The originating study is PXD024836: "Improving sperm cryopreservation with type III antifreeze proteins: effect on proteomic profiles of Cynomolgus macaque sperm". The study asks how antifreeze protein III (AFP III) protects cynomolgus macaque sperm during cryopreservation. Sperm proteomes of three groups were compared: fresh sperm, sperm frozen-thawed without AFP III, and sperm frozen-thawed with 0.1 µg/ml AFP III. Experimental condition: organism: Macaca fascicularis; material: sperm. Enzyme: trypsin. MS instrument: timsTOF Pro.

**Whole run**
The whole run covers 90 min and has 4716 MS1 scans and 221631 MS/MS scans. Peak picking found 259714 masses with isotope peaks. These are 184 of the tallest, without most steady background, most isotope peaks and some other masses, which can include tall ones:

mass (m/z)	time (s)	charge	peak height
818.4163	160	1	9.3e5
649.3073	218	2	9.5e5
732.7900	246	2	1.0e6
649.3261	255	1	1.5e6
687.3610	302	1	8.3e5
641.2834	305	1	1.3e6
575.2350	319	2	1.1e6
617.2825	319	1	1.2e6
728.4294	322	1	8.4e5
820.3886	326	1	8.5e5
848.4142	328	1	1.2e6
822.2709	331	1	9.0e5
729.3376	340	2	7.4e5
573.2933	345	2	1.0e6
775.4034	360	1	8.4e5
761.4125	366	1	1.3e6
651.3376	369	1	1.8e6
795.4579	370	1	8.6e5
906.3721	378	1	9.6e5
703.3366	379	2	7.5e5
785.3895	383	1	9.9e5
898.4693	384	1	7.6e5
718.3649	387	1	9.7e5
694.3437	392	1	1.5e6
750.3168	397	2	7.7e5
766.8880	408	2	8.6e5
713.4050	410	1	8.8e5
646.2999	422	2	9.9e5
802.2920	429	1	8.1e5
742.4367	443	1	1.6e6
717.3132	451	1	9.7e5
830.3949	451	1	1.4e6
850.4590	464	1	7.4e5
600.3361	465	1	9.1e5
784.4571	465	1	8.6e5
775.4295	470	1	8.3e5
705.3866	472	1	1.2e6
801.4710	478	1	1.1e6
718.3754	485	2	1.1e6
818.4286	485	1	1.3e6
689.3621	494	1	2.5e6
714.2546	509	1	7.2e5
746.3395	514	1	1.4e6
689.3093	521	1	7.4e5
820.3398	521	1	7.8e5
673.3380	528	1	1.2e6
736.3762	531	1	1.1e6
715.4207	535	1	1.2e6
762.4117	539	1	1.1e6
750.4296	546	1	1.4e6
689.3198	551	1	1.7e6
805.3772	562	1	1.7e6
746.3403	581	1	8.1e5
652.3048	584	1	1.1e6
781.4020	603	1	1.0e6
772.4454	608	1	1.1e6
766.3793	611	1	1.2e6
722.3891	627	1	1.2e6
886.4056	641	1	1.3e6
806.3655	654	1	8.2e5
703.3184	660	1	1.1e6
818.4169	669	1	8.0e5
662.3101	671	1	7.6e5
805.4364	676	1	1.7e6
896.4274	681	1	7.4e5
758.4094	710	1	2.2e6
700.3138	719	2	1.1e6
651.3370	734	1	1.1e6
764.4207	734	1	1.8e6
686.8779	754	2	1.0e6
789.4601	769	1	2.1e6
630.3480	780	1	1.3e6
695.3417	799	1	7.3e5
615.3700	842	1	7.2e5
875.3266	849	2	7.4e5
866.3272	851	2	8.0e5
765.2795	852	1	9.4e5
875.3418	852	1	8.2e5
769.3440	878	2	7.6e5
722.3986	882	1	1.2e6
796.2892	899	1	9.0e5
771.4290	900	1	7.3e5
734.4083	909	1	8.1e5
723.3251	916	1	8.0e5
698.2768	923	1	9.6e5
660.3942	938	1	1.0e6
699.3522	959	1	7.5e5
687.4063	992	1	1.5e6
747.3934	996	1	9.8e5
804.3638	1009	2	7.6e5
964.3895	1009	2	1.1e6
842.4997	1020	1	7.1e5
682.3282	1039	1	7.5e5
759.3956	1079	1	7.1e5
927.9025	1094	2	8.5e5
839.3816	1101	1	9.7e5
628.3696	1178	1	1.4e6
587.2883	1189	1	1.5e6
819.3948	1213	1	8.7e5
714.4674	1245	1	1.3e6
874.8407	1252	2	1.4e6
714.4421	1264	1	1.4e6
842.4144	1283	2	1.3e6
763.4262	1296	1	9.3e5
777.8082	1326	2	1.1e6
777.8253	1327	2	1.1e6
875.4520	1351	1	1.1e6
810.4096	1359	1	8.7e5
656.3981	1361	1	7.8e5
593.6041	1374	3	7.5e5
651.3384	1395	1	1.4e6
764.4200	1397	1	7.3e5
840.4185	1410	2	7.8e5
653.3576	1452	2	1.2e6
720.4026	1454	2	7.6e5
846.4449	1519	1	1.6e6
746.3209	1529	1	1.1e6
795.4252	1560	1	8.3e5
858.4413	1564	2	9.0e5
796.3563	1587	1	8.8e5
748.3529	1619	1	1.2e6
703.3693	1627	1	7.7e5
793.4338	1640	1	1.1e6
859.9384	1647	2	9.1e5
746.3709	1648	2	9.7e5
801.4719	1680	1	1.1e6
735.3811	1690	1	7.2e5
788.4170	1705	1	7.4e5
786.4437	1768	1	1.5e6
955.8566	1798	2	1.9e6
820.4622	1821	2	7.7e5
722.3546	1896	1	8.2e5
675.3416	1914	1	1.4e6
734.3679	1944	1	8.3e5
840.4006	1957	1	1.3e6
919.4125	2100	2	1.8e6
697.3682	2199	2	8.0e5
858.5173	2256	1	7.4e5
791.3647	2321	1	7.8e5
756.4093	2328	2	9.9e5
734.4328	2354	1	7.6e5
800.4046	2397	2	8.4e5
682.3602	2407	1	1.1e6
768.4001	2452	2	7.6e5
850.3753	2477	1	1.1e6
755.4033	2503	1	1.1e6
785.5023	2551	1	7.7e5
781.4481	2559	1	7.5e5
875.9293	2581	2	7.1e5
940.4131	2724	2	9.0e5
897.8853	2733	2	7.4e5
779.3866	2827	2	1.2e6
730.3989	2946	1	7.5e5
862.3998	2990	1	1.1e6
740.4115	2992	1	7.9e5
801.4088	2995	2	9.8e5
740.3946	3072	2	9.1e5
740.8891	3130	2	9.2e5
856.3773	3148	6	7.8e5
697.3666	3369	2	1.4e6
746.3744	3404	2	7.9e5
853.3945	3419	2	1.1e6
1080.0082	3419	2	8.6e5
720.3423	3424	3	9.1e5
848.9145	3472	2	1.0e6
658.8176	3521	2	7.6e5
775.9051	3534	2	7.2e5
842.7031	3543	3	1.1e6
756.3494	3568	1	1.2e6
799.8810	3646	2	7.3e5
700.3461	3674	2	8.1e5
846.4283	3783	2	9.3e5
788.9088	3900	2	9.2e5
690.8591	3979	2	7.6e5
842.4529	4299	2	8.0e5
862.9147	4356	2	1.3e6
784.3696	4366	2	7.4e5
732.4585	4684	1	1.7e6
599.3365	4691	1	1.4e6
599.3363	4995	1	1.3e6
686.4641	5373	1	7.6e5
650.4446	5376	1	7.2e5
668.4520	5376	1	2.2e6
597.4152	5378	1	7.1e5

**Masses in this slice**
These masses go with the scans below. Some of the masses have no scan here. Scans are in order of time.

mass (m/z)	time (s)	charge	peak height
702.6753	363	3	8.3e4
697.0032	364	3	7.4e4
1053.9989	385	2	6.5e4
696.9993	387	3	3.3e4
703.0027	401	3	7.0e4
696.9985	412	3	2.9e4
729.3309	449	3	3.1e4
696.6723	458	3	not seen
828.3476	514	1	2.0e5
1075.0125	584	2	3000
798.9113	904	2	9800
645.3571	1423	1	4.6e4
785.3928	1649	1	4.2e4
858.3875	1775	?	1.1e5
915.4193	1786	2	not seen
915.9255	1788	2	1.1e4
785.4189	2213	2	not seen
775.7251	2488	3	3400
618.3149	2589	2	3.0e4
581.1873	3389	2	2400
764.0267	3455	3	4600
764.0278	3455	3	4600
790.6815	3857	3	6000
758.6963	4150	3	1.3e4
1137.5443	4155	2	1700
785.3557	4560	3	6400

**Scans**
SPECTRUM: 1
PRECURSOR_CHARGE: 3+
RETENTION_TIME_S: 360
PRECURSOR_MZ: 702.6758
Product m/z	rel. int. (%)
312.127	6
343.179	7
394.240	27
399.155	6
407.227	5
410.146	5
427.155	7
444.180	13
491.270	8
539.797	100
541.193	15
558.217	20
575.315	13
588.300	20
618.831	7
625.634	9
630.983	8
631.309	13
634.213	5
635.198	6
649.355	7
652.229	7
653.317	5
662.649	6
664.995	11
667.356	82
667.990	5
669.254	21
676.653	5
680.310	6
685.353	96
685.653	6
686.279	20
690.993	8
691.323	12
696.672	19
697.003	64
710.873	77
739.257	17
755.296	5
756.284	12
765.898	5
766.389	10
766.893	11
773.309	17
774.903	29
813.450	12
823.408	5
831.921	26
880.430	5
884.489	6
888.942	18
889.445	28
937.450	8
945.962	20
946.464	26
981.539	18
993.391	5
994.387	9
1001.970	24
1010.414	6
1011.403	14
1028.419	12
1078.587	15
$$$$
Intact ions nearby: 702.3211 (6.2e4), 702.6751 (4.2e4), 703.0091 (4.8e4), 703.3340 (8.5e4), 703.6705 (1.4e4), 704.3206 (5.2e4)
Peaks accounted for:
- 588.300: y5
- 685.353: y6
- 343.179: y6^2
- 813.450: y7
- 407.227: y7^2
- 884.489: y8
- 981.539: y9
- 491.270: y9^2
- 1078.587: y10
- 539.797: y10^2
- 575.315: y11^2
- 618.831: y12^2
- 667.356: y13^2
- 710.873: y14^2
- 774.903: y15^2
- 831.921: y16^2
- 888.942: y17^2
- 945.962: y18^2
- 444.180: b4
- 558.217: b5
- 686.279: b6
- 773.309: b7
- 1028.419: b10
- 765.898: y15-H2O^2
- 766.389: y15-NH3^2
- 823.408: y16-NH3^2
- 880.430: y17-NH3^2
- 937.450: y18-NH3^2
- 312.127: b3-H2O
- 427.155: b4-NH3
- 541.193: b5-NH3
- 669.254: b6-NH3
- 755.296: b7-H2O
- 756.284: b7-NH3
- 1010.414: b10-H2O
- 1011.403: b10-NH3
- 696.672: parent-H2O^3
- 697.003: parent-NH3^3
- 394.240: internal PPAK
- 766.893: y15-NH3^2+i
- 889.445: y17^2+i
- 946.464: y18^2+i
Assignment: NTNNNQSPSAPPAKPPSTQR
Certainty: 99%
Other possibilities: none close

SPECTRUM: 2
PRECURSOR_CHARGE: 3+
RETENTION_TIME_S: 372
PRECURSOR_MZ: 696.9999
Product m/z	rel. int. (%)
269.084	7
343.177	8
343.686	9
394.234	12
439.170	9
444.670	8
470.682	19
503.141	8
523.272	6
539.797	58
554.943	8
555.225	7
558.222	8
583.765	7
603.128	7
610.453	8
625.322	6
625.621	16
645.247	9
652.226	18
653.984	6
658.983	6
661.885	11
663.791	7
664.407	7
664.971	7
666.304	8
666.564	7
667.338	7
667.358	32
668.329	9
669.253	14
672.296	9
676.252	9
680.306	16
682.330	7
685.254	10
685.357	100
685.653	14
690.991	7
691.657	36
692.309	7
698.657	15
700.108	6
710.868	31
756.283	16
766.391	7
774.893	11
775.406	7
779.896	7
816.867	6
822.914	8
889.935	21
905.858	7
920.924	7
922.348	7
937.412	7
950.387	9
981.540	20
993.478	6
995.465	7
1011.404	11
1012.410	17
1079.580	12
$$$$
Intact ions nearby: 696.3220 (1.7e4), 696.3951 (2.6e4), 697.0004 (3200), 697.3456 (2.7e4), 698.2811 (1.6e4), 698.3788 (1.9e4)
Peaks accounted for:
- 685.357: y6
- 981.540: y9
- 539.797: y10^2
- 667.358: y13^2
- 710.868: y14^2
- 766.391: y15^2
- 658.983: y19^3
- 558.222: b5
- 669.253: b6
- 756.283: b7
- 1011.404: b10
- 668.329: y6-NH3
- 652.226: b6-NH3
- 690.991: parent-H2O^3
Assignment: NTNNNQ(-nh3)SPSAPPAKPPSTQR
Certainty: 30%
Other possibilities: none close

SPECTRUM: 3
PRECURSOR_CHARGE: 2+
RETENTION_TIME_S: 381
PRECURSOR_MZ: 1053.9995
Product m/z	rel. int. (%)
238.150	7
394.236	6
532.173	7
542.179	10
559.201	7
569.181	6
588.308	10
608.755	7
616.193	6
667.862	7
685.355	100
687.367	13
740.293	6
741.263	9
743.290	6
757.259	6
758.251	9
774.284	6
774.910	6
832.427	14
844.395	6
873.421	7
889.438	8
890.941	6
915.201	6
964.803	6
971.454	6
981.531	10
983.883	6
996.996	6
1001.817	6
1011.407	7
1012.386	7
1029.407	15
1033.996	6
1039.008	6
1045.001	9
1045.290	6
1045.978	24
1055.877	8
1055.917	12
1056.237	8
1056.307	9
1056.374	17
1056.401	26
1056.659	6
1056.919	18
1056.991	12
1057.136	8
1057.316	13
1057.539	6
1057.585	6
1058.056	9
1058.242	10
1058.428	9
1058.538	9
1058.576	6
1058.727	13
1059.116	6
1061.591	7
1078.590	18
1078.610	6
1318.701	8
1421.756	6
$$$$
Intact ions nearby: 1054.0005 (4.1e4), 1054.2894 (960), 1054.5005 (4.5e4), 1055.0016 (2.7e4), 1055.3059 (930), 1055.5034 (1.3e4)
Against scan 1, this peptide measures about 0.98 Da heavier. Recurring here: that scan's y5, y6, y9, y10 and y15^2. Shifted by that mass, divided by the ion's charge: scan 1's b5 to 559.201, b7 to 774.284, b10 to 1029.407, y16^2 to 832.427, y17^2 to 889.438.
Peaks accounted for:
- 588.308: y5
- 685.355: y6
- 981.531: y9
- 1078.610: y10
- 774.910: y15^2
- 832.427: y16^2
- 889.438: y17^2
- 996.996: y19^2
- 559.201: b5
- 774.284: b7
- 1029.407: b10
- 1061.591: y10-NH3
- 542.179: b5-NH3
- 757.259: b7-NH3
- 1011.407: b10-H2O
- 1012.386: b10-NH3
- 1045.001: parent-H2O^2
Assignment: NTNNN(deam)QSPSAPPAKPPSTQR
Certainty: 70%
Other possibilities: NTNN(deam)NQSPSAPPAKPPSTQR [10%]; NTN(deam)NNQSPSAPPAKPPSTQR [5%]
The peaks do not settle the modification site.

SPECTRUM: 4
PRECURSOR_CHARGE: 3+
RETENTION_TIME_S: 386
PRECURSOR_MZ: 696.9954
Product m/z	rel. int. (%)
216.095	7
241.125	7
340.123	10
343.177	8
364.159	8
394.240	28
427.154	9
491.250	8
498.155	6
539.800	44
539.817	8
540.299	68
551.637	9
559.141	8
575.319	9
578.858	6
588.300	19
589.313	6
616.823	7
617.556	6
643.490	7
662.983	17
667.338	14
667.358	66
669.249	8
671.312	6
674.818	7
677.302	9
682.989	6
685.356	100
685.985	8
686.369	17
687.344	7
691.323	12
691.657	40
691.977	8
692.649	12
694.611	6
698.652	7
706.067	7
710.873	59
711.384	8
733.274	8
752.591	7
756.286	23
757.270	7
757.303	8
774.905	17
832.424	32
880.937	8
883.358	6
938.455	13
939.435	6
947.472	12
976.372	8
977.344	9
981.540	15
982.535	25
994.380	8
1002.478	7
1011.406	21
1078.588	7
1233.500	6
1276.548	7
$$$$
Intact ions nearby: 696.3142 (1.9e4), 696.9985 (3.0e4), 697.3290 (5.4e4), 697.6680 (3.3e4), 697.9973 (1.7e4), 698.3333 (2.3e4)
Peaks accounted for:
- 491.250: y4
- 588.300: y5
- 685.356: y6
- 343.177: y6^2
- 981.540: y9
- 1078.588: y10
- 539.800: y10^2
- 575.319: y11^2
- 667.358: y13^2
- 710.873: y14^2
- 774.905: y15^2
- 216.095: b2
- 669.249: b6
- 756.286: b7
- 1011.406: b10
- 1276.548: b13
- 667.338: y6-H2O
- 427.154: b4-NH3
- 994.380: b10-NH3
- 691.323: parent-NH3^3
- 340.123: internal NN(-nh3)Q
- 394.240: internal PPAK
Assignment: NTNNN(-nh3)QSPSAPPAKPPSTQR
Certainty: 25%
Other possibilities: NTN(-nh3)NNQSPSAPPAKPPSTQR [20%]; NTNN(-nh3)NQSPSAPPAKPPSTQR [20%]
The peaks do not settle the modification site.

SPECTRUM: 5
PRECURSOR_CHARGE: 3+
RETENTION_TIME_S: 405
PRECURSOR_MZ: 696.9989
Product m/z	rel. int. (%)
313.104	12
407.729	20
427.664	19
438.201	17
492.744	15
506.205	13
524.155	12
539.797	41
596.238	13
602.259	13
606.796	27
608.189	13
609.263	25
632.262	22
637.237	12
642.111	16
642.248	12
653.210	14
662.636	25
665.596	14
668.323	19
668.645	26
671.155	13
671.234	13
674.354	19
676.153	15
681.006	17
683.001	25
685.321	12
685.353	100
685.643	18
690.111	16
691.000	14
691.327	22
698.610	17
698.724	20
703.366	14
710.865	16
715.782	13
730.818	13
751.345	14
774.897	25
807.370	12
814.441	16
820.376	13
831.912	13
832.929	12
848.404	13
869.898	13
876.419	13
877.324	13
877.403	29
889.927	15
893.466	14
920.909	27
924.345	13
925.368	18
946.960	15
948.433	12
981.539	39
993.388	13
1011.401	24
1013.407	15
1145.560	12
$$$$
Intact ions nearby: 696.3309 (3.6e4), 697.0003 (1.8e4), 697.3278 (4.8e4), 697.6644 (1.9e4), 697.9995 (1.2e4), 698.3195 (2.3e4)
Peaks accounted for:
- 685.353: y6
- 981.539: y9
- 539.797: y10^2
- 710.865: y14^2
- 774.897: y15^2
- 1011.401: b10
- 751.345: b15^2
- 668.323: y6-NH3
- 993.388: b10-H2O
- 691.000: parent-H2O^3
- 691.327: parent-NH3^3
Assignment: NTNN(-nh3)NQSPSAPPAKPPSTQR
Certainty: 10%
Other possibilities: N(-nh3)TNNNQSPSAPPAKPPSTQR [10%]; NTN(-nh3)NNQSPSAPPAKPPSTQR [10%]
The peaks do not settle the modification site.

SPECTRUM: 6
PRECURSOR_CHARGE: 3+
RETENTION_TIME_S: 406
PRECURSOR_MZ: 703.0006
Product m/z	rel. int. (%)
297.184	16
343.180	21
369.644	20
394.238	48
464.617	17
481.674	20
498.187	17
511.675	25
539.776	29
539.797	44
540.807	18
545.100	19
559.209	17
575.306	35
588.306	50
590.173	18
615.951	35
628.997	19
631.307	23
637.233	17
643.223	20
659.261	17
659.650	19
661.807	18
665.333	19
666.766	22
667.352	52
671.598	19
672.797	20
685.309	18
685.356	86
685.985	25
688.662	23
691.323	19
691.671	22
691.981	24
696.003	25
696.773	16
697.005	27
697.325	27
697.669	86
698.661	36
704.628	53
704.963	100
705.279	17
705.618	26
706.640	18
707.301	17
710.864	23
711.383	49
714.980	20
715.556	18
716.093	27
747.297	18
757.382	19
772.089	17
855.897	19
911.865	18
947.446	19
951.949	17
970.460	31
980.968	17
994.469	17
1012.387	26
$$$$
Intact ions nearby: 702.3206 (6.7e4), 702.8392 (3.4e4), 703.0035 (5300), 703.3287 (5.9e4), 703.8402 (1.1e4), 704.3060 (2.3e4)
Peaks accounted for:
- 588.306: y5
- 685.356: y6
- 343.180: y6^2
- 539.797: y10^2
- 575.306: y11^2
- 667.352: y13^2
- 710.864: y14^2
- 559.209: b5
- 1012.387: b10-NH3
- 697.005: parent-H2O^3
- 697.325: parent-NH3^3
- 394.238: internal PPAK
Assignment: N(deam)TNNNQSPSAPPAKPPSTQR
Certainty: 30%
Other possibilities: NTNNN(deam)QSPSAPPAKPPSTQR [15%]; NTN(deam)NNQSPSAPPAKPPSTQR [15%]; NTNN(deam)NQSPSAPPAKPPSTQR [10%]
The peaks do not settle the modification site.

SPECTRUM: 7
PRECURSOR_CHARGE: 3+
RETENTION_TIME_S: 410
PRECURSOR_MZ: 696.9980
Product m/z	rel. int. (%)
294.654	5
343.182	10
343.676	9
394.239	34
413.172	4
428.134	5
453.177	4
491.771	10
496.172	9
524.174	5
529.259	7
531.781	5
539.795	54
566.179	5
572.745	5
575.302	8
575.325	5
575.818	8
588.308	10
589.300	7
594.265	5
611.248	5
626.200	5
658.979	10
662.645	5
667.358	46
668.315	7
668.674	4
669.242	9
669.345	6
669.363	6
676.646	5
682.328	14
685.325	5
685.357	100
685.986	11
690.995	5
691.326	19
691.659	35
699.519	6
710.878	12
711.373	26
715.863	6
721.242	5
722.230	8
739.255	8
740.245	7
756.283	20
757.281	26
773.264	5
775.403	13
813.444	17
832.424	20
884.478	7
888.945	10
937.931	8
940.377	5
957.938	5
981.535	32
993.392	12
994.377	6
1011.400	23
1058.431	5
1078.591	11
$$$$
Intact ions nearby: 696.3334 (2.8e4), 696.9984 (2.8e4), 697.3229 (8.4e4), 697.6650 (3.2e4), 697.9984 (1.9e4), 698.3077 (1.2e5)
Peaks accounted for:
- 588.308: y5
- 294.654: y5^2
- 685.357: y6
- 343.182: y6^2
- 813.444: y7
- 884.478: y8
- 981.535: y9
- 1078.591: y10
- 539.795: y10^2
- 575.325: y11^2
- 667.358: y13^2
- 710.878: y14^2
- 888.945: y17^2
- 669.242: b6
- 756.283: b7
- 940.377: b9
- 1011.400: b10
- 957.938: b19^2
- 524.174: b5-NH3
- 739.255: b7-NH3
- 993.392: b10-H2O
- 994.377: b10-NH3
- 690.995: parent-H2O^3
- 691.326: parent-NH3^3
- 394.239: internal PPAK
- 691.659: parent-NH3^3+i
Assignment: N(-nh3)TNNNQSPSAPPAKPPSTQR
Certainty: 30%
Other possibilities: NTN(-nh3)NNQSPSAPPAKPPSTQR [30%]
The peaks do not settle the modification site.

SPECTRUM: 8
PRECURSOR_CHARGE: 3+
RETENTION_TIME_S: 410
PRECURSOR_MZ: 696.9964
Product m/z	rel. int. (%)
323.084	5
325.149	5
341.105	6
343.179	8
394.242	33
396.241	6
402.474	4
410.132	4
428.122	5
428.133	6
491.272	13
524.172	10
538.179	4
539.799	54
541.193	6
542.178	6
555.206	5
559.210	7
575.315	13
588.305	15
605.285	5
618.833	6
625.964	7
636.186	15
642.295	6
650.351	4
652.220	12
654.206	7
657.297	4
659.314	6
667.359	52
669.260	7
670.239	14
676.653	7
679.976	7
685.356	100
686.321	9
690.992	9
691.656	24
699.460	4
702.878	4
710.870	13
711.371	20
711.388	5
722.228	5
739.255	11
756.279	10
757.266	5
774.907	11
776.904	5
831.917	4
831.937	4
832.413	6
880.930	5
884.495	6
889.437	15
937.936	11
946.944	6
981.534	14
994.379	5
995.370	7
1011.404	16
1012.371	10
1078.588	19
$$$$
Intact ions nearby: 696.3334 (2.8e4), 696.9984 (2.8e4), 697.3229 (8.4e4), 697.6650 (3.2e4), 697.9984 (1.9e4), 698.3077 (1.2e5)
Peaks accounted for:
- 588.305: y5
- 685.356: y6
- 343.179: y6^2
- 884.495: y8
- 981.534: y9
- 491.272: y9^2
- 1078.588: y10
- 539.799: y10^2
- 575.315: y11^2
- 618.833: y12^2
- 667.359: y13^2
- 710.870: y14^2
- 774.907: y15^2
- 831.937: y16^2
- 541.193: b5
- 669.260: b6
- 756.279: b7
- 1011.404: b10
- 410.132: b4-NH3
- 524.172: b5-NH3
- 652.220: b6-NH3
- 739.255: b7-NH3
- 994.379: b10-NH3
- 690.992: parent-H2O^3
- 394.242: internal PPAK
- 711.371: y14^2+i
Assignment: NTNN(-nh3)NQSPSAPPAKPPSTQR
Certainty: 25%
Other possibilities: N(-nh3)TNNNQSPSAPPAKPPSTQR [25%]; NTN(-nh3)NNQSPSAPPAKPPSTQR [25%]
The peaks do not settle the modification site.

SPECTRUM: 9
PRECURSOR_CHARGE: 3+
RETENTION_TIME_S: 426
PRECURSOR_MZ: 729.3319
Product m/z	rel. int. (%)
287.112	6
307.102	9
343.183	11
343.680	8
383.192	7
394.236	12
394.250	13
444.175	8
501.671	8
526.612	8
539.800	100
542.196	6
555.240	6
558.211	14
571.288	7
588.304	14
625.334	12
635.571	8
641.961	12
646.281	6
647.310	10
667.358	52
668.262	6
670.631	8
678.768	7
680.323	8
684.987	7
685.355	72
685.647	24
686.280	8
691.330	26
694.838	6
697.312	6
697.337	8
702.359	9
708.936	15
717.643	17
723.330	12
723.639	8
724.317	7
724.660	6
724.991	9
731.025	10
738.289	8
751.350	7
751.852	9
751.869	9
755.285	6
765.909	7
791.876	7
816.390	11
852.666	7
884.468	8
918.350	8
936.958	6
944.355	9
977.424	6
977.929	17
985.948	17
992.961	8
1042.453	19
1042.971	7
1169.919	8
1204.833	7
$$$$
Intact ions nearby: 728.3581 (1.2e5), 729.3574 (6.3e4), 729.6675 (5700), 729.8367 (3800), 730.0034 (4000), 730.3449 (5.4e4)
Relative to scan 1, the neutral mass is about 79.97 Da heavier. Shared peaks include that scan's b4, b6, y5, y6, y6^2, y10^2 and y13^2. Shifted by that mass, divided by the ion's charge: that scan's y18^2 to 985.948.
Peaks accounted for:
- 588.304: y5
- 685.355: y6
- 343.183: y6^2
- 539.800: y10^2
- 667.358: y13^2
- 985.948: y18^2
- 444.175: b4
- 686.280: b6
- 936.958: y18-H3PO4^2
- 668.262: b6-H2O
- 723.330: parent-H2O^3
Assignment: NTNNNQS(ph)PSAPPAKPPSTQR
Certainty: 85%
Other possibilities: none close

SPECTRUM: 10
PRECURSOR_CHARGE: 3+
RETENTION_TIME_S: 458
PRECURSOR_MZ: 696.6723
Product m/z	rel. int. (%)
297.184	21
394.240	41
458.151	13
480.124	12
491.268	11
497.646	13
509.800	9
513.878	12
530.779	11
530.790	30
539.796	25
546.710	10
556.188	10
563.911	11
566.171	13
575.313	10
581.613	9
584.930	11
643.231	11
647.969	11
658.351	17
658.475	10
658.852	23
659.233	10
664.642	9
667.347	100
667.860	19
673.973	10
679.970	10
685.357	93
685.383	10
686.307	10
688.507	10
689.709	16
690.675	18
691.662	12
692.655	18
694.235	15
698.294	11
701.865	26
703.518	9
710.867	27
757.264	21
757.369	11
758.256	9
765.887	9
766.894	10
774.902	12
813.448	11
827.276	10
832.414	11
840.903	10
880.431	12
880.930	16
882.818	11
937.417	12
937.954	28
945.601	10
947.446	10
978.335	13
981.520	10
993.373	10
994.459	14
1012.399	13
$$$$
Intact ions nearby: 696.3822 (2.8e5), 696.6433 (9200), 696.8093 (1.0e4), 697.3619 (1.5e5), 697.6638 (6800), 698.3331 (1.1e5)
Peaks accounted for: no ion series assigned
Assignment: no confident match

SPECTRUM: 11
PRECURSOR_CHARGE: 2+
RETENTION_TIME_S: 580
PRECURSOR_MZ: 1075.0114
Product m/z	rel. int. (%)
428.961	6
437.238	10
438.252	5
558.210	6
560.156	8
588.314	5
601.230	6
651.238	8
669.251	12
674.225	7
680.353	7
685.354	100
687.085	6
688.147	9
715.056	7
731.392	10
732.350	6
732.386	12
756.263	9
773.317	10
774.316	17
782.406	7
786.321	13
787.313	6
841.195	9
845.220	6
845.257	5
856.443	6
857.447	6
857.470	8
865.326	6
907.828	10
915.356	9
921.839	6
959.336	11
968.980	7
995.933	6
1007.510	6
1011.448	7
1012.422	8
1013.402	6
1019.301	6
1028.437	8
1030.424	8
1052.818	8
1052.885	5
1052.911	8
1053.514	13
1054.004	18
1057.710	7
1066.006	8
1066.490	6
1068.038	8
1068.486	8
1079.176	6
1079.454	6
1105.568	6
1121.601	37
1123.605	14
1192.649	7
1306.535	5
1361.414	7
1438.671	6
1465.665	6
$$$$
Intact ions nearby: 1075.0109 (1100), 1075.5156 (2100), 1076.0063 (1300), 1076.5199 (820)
Peaks accounted for:
- 588.314: y5
- 685.354: y6
- 1121.601: y10
- 1192.649: y11
- 732.386: y14^2
- 773.317: b7
- 1028.437: b10
- 1007.510: y9-NH3
- 680.353: y13-NH3^2
- 669.251: b6-NH3
- 1066.006: parent-H2O^2
- 1066.490: parent-NH3^2
Assignment: NTNNNQSPSAPPAK(carb)PPSTQR
Certainty: 35%
Other possibilities: none close

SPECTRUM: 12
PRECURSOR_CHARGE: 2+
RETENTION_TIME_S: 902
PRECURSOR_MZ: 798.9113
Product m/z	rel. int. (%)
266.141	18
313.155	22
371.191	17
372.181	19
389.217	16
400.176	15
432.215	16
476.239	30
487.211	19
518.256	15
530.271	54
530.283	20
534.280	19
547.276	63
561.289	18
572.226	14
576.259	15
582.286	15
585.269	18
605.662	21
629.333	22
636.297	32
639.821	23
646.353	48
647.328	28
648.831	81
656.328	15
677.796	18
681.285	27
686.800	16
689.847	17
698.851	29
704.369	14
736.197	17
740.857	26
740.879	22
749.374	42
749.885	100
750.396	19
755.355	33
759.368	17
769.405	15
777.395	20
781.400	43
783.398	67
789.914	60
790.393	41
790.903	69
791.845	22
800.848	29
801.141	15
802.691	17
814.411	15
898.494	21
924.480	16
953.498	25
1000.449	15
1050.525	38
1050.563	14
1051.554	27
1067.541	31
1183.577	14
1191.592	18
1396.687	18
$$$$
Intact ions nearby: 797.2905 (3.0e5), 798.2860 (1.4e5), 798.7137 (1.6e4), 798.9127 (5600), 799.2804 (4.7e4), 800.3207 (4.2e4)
Peaks accounted for:
- 389.217: y3
- 476.239: y4
- 547.276: y5
- 646.353: y6
- 783.398: y7
- 953.498: y9
- 1067.541: y10
- 534.280: y10^2
- 1396.687: y13
- 698.851: y13^2
- 749.374: y14^2
- 530.283: b5
- 814.411: b8
- 1050.563: b10
- 561.289: b11^2
- 372.181: y3-NH3
- 629.333: y6-NH3
- 1050.525: y10-NH3
- 639.821: y12-NH3^2
- 689.847: y13-H2O^2
- 740.879: y14-NH3^2
- 1191.592: b12-NH3
- 789.914: parent-H2O^2
- 790.393: parent-NH3^2
- 400.176: internal LDNG
Assignment: VTTLDNGLHVASQNK
Certainty: 99%
Other possibilities: none close

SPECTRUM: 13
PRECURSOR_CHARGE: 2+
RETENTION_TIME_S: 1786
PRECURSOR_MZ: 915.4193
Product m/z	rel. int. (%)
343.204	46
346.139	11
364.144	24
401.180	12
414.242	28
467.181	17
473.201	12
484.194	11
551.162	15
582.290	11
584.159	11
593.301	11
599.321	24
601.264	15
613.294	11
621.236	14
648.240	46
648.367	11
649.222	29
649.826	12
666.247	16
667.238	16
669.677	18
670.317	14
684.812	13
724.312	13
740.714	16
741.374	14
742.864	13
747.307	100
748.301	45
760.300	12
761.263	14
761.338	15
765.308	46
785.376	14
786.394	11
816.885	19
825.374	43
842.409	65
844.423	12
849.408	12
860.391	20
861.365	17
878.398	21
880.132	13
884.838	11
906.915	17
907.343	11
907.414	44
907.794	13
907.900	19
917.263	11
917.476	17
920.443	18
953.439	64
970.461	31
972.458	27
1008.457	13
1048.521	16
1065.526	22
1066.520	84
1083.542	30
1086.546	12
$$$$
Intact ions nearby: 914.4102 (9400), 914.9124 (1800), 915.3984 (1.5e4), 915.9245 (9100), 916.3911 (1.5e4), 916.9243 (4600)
Peaks accounted for:
- 343.204: y3
- 414.242: y4
- 599.321: y6
- 785.376: y8
- 842.409: y9
- 970.461: y10
- 1083.542: y11
- 742.864: y15^2
- 346.139: b3
- 648.240: b6
- 747.307: b7
- 860.391: b8
- 582.290: y6-NH3
- 825.374: y9-NH3
- 953.439: y10-NH3
- 1065.526: y11-H2O
- 1066.520: y11-NH3
- 906.915: parent-NH3^2
Assignment: (pyro)-EAYMGNVLQGGEGQAPAR
Certainty: 35%
Other possibilities: none close

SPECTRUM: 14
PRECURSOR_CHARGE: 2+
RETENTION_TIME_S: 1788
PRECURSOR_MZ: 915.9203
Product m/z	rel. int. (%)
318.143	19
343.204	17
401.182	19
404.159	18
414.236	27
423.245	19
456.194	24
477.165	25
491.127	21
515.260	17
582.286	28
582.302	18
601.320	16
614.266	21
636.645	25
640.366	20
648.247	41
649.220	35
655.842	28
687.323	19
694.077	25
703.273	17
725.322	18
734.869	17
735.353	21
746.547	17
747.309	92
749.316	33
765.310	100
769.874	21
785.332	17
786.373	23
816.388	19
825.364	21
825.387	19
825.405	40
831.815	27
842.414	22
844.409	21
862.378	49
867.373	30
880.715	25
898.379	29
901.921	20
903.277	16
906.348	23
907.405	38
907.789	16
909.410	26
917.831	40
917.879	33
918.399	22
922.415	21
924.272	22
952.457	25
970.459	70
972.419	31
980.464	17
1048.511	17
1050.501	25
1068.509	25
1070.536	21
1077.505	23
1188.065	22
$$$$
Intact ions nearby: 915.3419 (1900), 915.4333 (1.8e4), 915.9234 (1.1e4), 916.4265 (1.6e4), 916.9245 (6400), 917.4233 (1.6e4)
Peaks accounted for: no ion series assigned
Assignment: none found

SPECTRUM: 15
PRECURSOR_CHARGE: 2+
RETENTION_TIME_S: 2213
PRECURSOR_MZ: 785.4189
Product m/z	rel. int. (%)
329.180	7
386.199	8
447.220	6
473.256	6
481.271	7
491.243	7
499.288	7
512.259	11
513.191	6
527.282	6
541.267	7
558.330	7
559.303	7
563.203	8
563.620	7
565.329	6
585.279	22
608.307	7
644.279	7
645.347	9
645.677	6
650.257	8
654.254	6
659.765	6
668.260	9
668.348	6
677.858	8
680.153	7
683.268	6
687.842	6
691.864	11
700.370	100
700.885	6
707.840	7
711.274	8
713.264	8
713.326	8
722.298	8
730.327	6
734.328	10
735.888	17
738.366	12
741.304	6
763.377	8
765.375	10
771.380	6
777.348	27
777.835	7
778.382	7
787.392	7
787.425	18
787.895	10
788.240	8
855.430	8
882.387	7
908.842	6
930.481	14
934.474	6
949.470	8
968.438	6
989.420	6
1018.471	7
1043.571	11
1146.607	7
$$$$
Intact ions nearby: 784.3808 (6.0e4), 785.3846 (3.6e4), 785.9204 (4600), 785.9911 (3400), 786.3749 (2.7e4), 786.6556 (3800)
Peaks accounted for:
- 645.347: y5
- 930.481: y8
- 1043.571: y9
- 700.370: y13^2
- 735.888: y14^2
- 527.282: b6
- 386.199: y3-H2O
- 691.864: y13-NH3^2
- 499.288: a6
- 585.279: internal PSATLD
Assignment: VAPSATLDIGLQQEK
Certainty: 80%
Other possibilities: none close

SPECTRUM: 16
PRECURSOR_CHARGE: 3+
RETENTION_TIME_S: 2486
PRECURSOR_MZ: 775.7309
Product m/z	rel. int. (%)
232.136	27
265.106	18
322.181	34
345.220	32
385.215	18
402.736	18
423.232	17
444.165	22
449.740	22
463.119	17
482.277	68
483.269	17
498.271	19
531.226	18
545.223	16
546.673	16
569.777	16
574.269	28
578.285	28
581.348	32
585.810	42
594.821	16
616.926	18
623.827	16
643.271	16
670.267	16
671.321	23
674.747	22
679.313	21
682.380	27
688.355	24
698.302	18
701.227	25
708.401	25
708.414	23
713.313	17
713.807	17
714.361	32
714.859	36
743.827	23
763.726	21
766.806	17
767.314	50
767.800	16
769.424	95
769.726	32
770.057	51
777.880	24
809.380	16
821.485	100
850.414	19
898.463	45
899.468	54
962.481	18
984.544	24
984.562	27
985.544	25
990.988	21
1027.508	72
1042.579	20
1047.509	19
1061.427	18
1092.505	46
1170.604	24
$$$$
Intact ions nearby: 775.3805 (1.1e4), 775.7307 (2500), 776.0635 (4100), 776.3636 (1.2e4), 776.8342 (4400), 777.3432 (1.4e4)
Peaks accounted for:
- 232.136: y2
- 345.220: y3
- 482.277: y4
- 581.348: y5
- 682.380: y6
- 769.424: y7
- 385.215: y7^2
- 898.463: y8
- 449.740: y8^2
- 1027.508: y9
- 578.285: y10^2
- 671.321: y12^2
- 809.380: y14^2
- 498.271: b4
- 708.414: b6
- 821.485: b7
- 984.562: b8
- 1170.604: b10
- 585.810: b10^2
- 714.361: b12^2
- 990.988: b17^2
- 1047.509: b18^2
- 569.777: y10-NH3^2
- 402.736: b7-NH3^2
- 769.726: parent-H2O^3
- 770.057: parent-NH3^3
- 444.165: internal GEQE
- 714.859: b12^2+i
Assignment: NLNRPILYGEQEESTVHIGR
Certainty: 99%
Other possibilities: none close

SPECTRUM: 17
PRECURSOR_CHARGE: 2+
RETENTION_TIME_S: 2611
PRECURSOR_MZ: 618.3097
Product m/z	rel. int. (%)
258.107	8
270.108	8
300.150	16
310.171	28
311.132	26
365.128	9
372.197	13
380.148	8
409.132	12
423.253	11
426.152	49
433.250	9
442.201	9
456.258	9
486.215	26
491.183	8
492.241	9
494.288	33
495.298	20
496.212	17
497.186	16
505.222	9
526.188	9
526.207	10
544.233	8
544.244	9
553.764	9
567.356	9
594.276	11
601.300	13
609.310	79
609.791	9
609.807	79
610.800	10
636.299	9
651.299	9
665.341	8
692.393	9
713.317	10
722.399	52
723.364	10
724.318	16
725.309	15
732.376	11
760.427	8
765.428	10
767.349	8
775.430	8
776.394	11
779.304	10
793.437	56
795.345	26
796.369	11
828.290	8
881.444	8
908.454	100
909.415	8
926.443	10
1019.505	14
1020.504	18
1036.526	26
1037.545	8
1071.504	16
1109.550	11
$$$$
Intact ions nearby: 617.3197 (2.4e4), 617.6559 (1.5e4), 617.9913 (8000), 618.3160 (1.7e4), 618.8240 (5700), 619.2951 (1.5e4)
Peaks accounted for:
- 310.171: y2
- 423.253: y3
- 494.288: y4
- 722.399: y6
- 793.437: y7
- 908.454: y8
- 1036.526: y9
- 926.443: b9
- 775.430: y7-H2O
- 776.394: y7-NH3
- 1019.505: y9-NH3
- 311.132: b3-NH3
- 426.152: b4-NH3
- 496.212: b5-H2O
- 497.186: b5-NH3
- 724.318: b7-H2O
- 725.309: b7-NH3
- 795.345: b8-H2O
- 909.415: b9-NH3
- 1071.504: b10-H2O
- 609.310: parent-H2O^2
- 609.791: parent-NH3^2
- 300.150: internal DAL
- 609.807: parent-H2O^2+i
- 1020.504: y9-NH3+i
Assignment: QAQDALDALYK
Certainty: 99%
Other possibilities: none close

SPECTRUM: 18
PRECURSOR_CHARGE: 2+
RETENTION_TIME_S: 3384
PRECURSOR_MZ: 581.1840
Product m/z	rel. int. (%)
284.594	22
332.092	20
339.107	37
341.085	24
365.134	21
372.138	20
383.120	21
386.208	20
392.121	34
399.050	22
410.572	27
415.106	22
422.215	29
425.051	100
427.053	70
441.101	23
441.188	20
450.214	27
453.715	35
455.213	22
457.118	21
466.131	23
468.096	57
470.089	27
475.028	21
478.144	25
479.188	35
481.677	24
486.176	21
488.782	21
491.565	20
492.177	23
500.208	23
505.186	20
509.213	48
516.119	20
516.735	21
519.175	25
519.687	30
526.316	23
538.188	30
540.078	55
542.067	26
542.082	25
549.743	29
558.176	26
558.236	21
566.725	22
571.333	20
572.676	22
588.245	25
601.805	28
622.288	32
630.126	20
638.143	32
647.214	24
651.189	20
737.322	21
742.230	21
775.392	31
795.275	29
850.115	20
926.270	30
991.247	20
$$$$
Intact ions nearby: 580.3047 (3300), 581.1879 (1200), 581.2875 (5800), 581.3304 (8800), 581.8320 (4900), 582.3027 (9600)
Peaks accounted for: no ion series assigned
Assignment: no reliable match

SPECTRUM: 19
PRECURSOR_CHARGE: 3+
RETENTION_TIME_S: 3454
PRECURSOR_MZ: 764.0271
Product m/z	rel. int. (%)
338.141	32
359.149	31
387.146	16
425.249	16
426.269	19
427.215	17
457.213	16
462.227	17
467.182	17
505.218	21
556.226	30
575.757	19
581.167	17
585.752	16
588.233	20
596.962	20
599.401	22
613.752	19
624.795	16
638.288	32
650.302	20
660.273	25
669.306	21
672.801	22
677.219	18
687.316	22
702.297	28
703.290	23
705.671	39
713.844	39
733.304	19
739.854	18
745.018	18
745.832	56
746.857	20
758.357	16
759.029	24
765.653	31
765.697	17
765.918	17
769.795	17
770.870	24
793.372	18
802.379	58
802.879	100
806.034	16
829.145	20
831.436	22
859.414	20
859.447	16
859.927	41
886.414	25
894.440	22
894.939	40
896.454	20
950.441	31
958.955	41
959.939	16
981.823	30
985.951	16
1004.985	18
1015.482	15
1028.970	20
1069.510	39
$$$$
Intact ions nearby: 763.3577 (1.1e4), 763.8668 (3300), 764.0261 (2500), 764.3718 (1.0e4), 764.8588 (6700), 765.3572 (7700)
Peaks accounted for:
- 702.297: y5
- 886.414: y7
- 624.795: y10^2
- 745.832: y12^2
- 802.379: y13^2
- 894.440: y15^2
- 958.955: y16^2
- 745.018: y20^3
- 687.316: b8
- 672.801: y11-H2O^2
- 713.844: y12-CH4SO^2
- 793.372: y13-H2O^2
- 950.441: y16-NH3^2
- 985.951: y17-NH3^2
- 1028.970: y18-H2O^2
- 556.226: b7-H2O
- 669.306: b8-H2O
- 758.357: parent-NH3^3
- 426.269: internal ALLQ
- 802.879: y13^2+i
- 894.939: y15^2+i
Assignment: GTGSAEALLQNAYQAIHNEM(ox)R
Certainty: 90%
Other possibilities: none close

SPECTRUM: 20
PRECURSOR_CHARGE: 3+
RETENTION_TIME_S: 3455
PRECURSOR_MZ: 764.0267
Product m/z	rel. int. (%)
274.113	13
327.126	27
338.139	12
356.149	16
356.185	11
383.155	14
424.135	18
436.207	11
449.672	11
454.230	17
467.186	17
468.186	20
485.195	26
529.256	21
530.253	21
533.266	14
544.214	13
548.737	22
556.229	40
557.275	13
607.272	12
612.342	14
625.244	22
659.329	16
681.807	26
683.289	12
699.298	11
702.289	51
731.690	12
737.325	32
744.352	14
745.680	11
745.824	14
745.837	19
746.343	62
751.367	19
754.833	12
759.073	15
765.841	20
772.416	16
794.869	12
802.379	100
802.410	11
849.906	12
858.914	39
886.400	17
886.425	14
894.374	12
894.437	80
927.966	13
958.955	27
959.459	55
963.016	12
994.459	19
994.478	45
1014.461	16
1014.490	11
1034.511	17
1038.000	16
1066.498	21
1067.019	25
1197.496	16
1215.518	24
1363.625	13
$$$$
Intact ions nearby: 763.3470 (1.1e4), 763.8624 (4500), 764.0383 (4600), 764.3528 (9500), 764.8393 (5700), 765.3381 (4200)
Same precursor as scan 19 and at about the same time. Recurring here: that scan's y5, y7, y12^2, y13^2, y15^2 and y16^2.
Peaks accounted for:
- 702.289: y5
- 886.425: y7
- 1014.490: y8
- 681.807: y11^2
- 745.837: y12^2
- 802.379: y13^2
- 858.914: y14^2
- 894.437: y15^2
- 958.955: y16^2
- 994.478: y17^2
- 1038.000: y18^2
- 1066.498: y19^2
- 274.113: y4-H2O^2
- 737.325: y12-NH3^2
- 849.906: y14-H2O^2
- 356.149: b5-H2O
- 485.195: b6-H2O
- 556.229: b7-H2O
- 959.459: y16^2+i
Assignment: GTGSAEALLQNAYQAIHNEM(ox)R
Certainty: 99%
Other possibilities: none close

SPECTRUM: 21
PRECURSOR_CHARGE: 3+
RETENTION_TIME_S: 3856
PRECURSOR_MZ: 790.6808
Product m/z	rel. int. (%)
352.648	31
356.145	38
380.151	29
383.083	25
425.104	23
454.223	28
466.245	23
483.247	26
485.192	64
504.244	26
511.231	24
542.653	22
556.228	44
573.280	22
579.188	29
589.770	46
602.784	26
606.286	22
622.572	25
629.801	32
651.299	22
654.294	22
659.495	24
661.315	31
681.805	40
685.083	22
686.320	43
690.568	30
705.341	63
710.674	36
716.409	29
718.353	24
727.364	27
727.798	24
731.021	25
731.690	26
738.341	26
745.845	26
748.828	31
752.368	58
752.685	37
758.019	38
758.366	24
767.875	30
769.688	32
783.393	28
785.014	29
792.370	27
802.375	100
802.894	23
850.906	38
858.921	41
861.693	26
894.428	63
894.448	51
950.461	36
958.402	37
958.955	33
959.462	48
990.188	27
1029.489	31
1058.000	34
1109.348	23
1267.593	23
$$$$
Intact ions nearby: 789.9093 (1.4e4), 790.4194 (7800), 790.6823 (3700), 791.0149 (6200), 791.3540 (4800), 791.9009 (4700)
Compared with scan 19, the neutral mass is about 79.96 Da heavier. Shared peaks include that scan's y12^2, y13^2, y15^2 and y16^2.
Peaks accounted for:
- 681.805: y11^2
- 745.845: y12^2
- 802.375: y13^2
- 858.921: y14^2
- 894.448: y15^2
- 958.955: y16^2
- 950.461: y16-NH3^2
- 485.192: b6-H3PO4
- 556.228: b7-H3PO4
- 758.019: parent-H3PO4^3
- 785.014: parent-NH3^3
- 425.104: internal GS(ph)AE
- 959.462: y16^2+i
Assignment: GTGS(ph)AEALLQNAYQAIHNEM(ox)R
Certainty: 65%
Other possibilities: GT(ph)GSAEALLQNAYQAIHNEM(ox)R [15%]
The peaks do not settle the modification site.

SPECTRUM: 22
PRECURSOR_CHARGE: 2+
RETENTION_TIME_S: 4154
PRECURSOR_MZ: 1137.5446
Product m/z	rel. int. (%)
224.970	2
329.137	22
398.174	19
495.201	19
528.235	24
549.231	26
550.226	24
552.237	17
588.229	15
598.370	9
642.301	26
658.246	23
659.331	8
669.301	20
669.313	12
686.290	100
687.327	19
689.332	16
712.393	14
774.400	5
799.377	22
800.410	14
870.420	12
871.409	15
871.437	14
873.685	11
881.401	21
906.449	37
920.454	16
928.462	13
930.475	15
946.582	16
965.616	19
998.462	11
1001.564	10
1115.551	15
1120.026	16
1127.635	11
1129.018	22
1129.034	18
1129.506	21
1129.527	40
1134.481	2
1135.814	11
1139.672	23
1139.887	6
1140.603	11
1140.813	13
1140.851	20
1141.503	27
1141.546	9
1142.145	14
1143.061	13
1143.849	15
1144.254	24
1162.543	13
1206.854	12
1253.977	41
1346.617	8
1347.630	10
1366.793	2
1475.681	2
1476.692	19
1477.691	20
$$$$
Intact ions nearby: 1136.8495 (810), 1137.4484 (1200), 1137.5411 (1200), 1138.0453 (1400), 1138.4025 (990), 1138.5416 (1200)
Peaks accounted for:
- 549.231: y4
- 686.290: y5
- 799.377: y6
- 870.420: y7
- 998.462: y8
- 1346.617: y11
- 687.327: b8
- 800.410: b9
- 928.462: b10
- 1475.681: b15
- 920.454: b18^2
- 669.313: b8-H2O
- 659.331: a8
- 1129.034: parent-NH3^2
- 1129.527: parent-NH3^2+i
- 1347.630: y11+i
Assignment: GTGSAEALLQNAYQAIHNEMR
Certainty: 90%
Other possibilities: none close

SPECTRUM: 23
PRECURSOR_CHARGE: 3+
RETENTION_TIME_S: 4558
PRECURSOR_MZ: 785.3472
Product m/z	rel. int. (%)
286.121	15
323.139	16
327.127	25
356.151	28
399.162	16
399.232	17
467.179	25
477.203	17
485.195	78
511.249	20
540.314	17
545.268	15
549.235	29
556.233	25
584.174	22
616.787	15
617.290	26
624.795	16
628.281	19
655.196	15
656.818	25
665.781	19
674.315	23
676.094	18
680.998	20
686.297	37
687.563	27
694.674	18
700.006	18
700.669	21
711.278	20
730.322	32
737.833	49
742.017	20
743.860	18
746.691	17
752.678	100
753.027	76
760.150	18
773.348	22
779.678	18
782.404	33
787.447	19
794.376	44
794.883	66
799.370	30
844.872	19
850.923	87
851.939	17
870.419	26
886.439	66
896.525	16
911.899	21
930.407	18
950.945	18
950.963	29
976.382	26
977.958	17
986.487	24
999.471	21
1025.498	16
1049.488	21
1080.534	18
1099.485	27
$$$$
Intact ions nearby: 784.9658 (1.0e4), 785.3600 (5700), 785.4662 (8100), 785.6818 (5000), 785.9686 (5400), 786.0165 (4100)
Compared with scan 22, the neutral mass is about 79.95 Da heavier. Recurring here: that scan's y4, y5, y6 and y7.
Peaks accounted for:
- 549.235: y4
- 686.297: y5
- 799.370: y6
- 870.419: y7
- 616.787: y10^2
- 737.833: y12^2
- 794.376: y13^2
- 850.923: y14^2
- 886.439: y15^2
- 950.963: y16^2
- 986.487: y17^2
- 977.958: y17-NH3^2
- 1049.488: y19-H3PO4^2
- 356.151: b5-H3PO4
- 485.195: b6-H3PO4
- 556.233: b7-H3PO4
- 782.404: b9-H3PO4
- 752.678: parent-H3PO4^3
- 779.678: parent-NH3^3
- 477.203: internal QNAY
- 794.883: y13^2+i
Assignment: GTGS(ph)AEALLQNAYQAIHNEMR
Certainty: 70%
Other possibilities: GT(ph)GSAEALLQNAYQAIHNEMR [20%]
The peaks do not settle the modification site.

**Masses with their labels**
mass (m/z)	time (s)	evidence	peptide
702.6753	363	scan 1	NTNNNQSPSAPPAKPPSTQR
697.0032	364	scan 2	NTNNNQ(-nh3)SPSAPPAKPPSTQR (only a guess)
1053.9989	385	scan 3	NTNNN(deam)QSPSAPPAKPPSTQR (site uncertain)
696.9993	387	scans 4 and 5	NTNNN(-nh3)QSPSAPPAKPPSTQR (only a guess)
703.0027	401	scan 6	N(deam)TNNNQSPSAPPAKPPSTQR (only a guess)
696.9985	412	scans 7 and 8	N(-nh3)TNNNQSPSAPPAKPPSTQR (only a guess)
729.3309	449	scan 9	NTNNNQS(ph)PSAPPAKPPSTQR
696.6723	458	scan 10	unlabelled
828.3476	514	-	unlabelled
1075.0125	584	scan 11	NTNNNQSPSAPPAK(carb)PPSTQR (only a guess)
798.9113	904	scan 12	VTTLDNGLHVASQNK
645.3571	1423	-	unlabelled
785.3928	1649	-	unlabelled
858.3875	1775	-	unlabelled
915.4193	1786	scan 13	(pyro)-EAYMGNVLQGGEGQAPAR (only a guess)
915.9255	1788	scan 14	unlabelled
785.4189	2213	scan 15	VAPSATLDIGLQQEK (uncertain)
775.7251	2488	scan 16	NLNRPILYGEQEESTVHIGR
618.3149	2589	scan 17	QAQDALDALYK
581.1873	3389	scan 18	unlabelled
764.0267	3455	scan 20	GTGSAEALLQNAYQAIHNEM(ox)R
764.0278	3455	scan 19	GTGSAEALLQNAYQAIHNEM(ox)R
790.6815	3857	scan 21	GTGS(ph)AEALLQNAYQAIHNEM(ox)R (uncertain)
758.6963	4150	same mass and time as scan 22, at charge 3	GTGSAEALLQNAYQAIHNEMR
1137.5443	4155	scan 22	GTGSAEALLQNAYQAIHNEMR
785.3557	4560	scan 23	GTGS(ph)AEALLQNAYQAIHNEMR (site uncertain)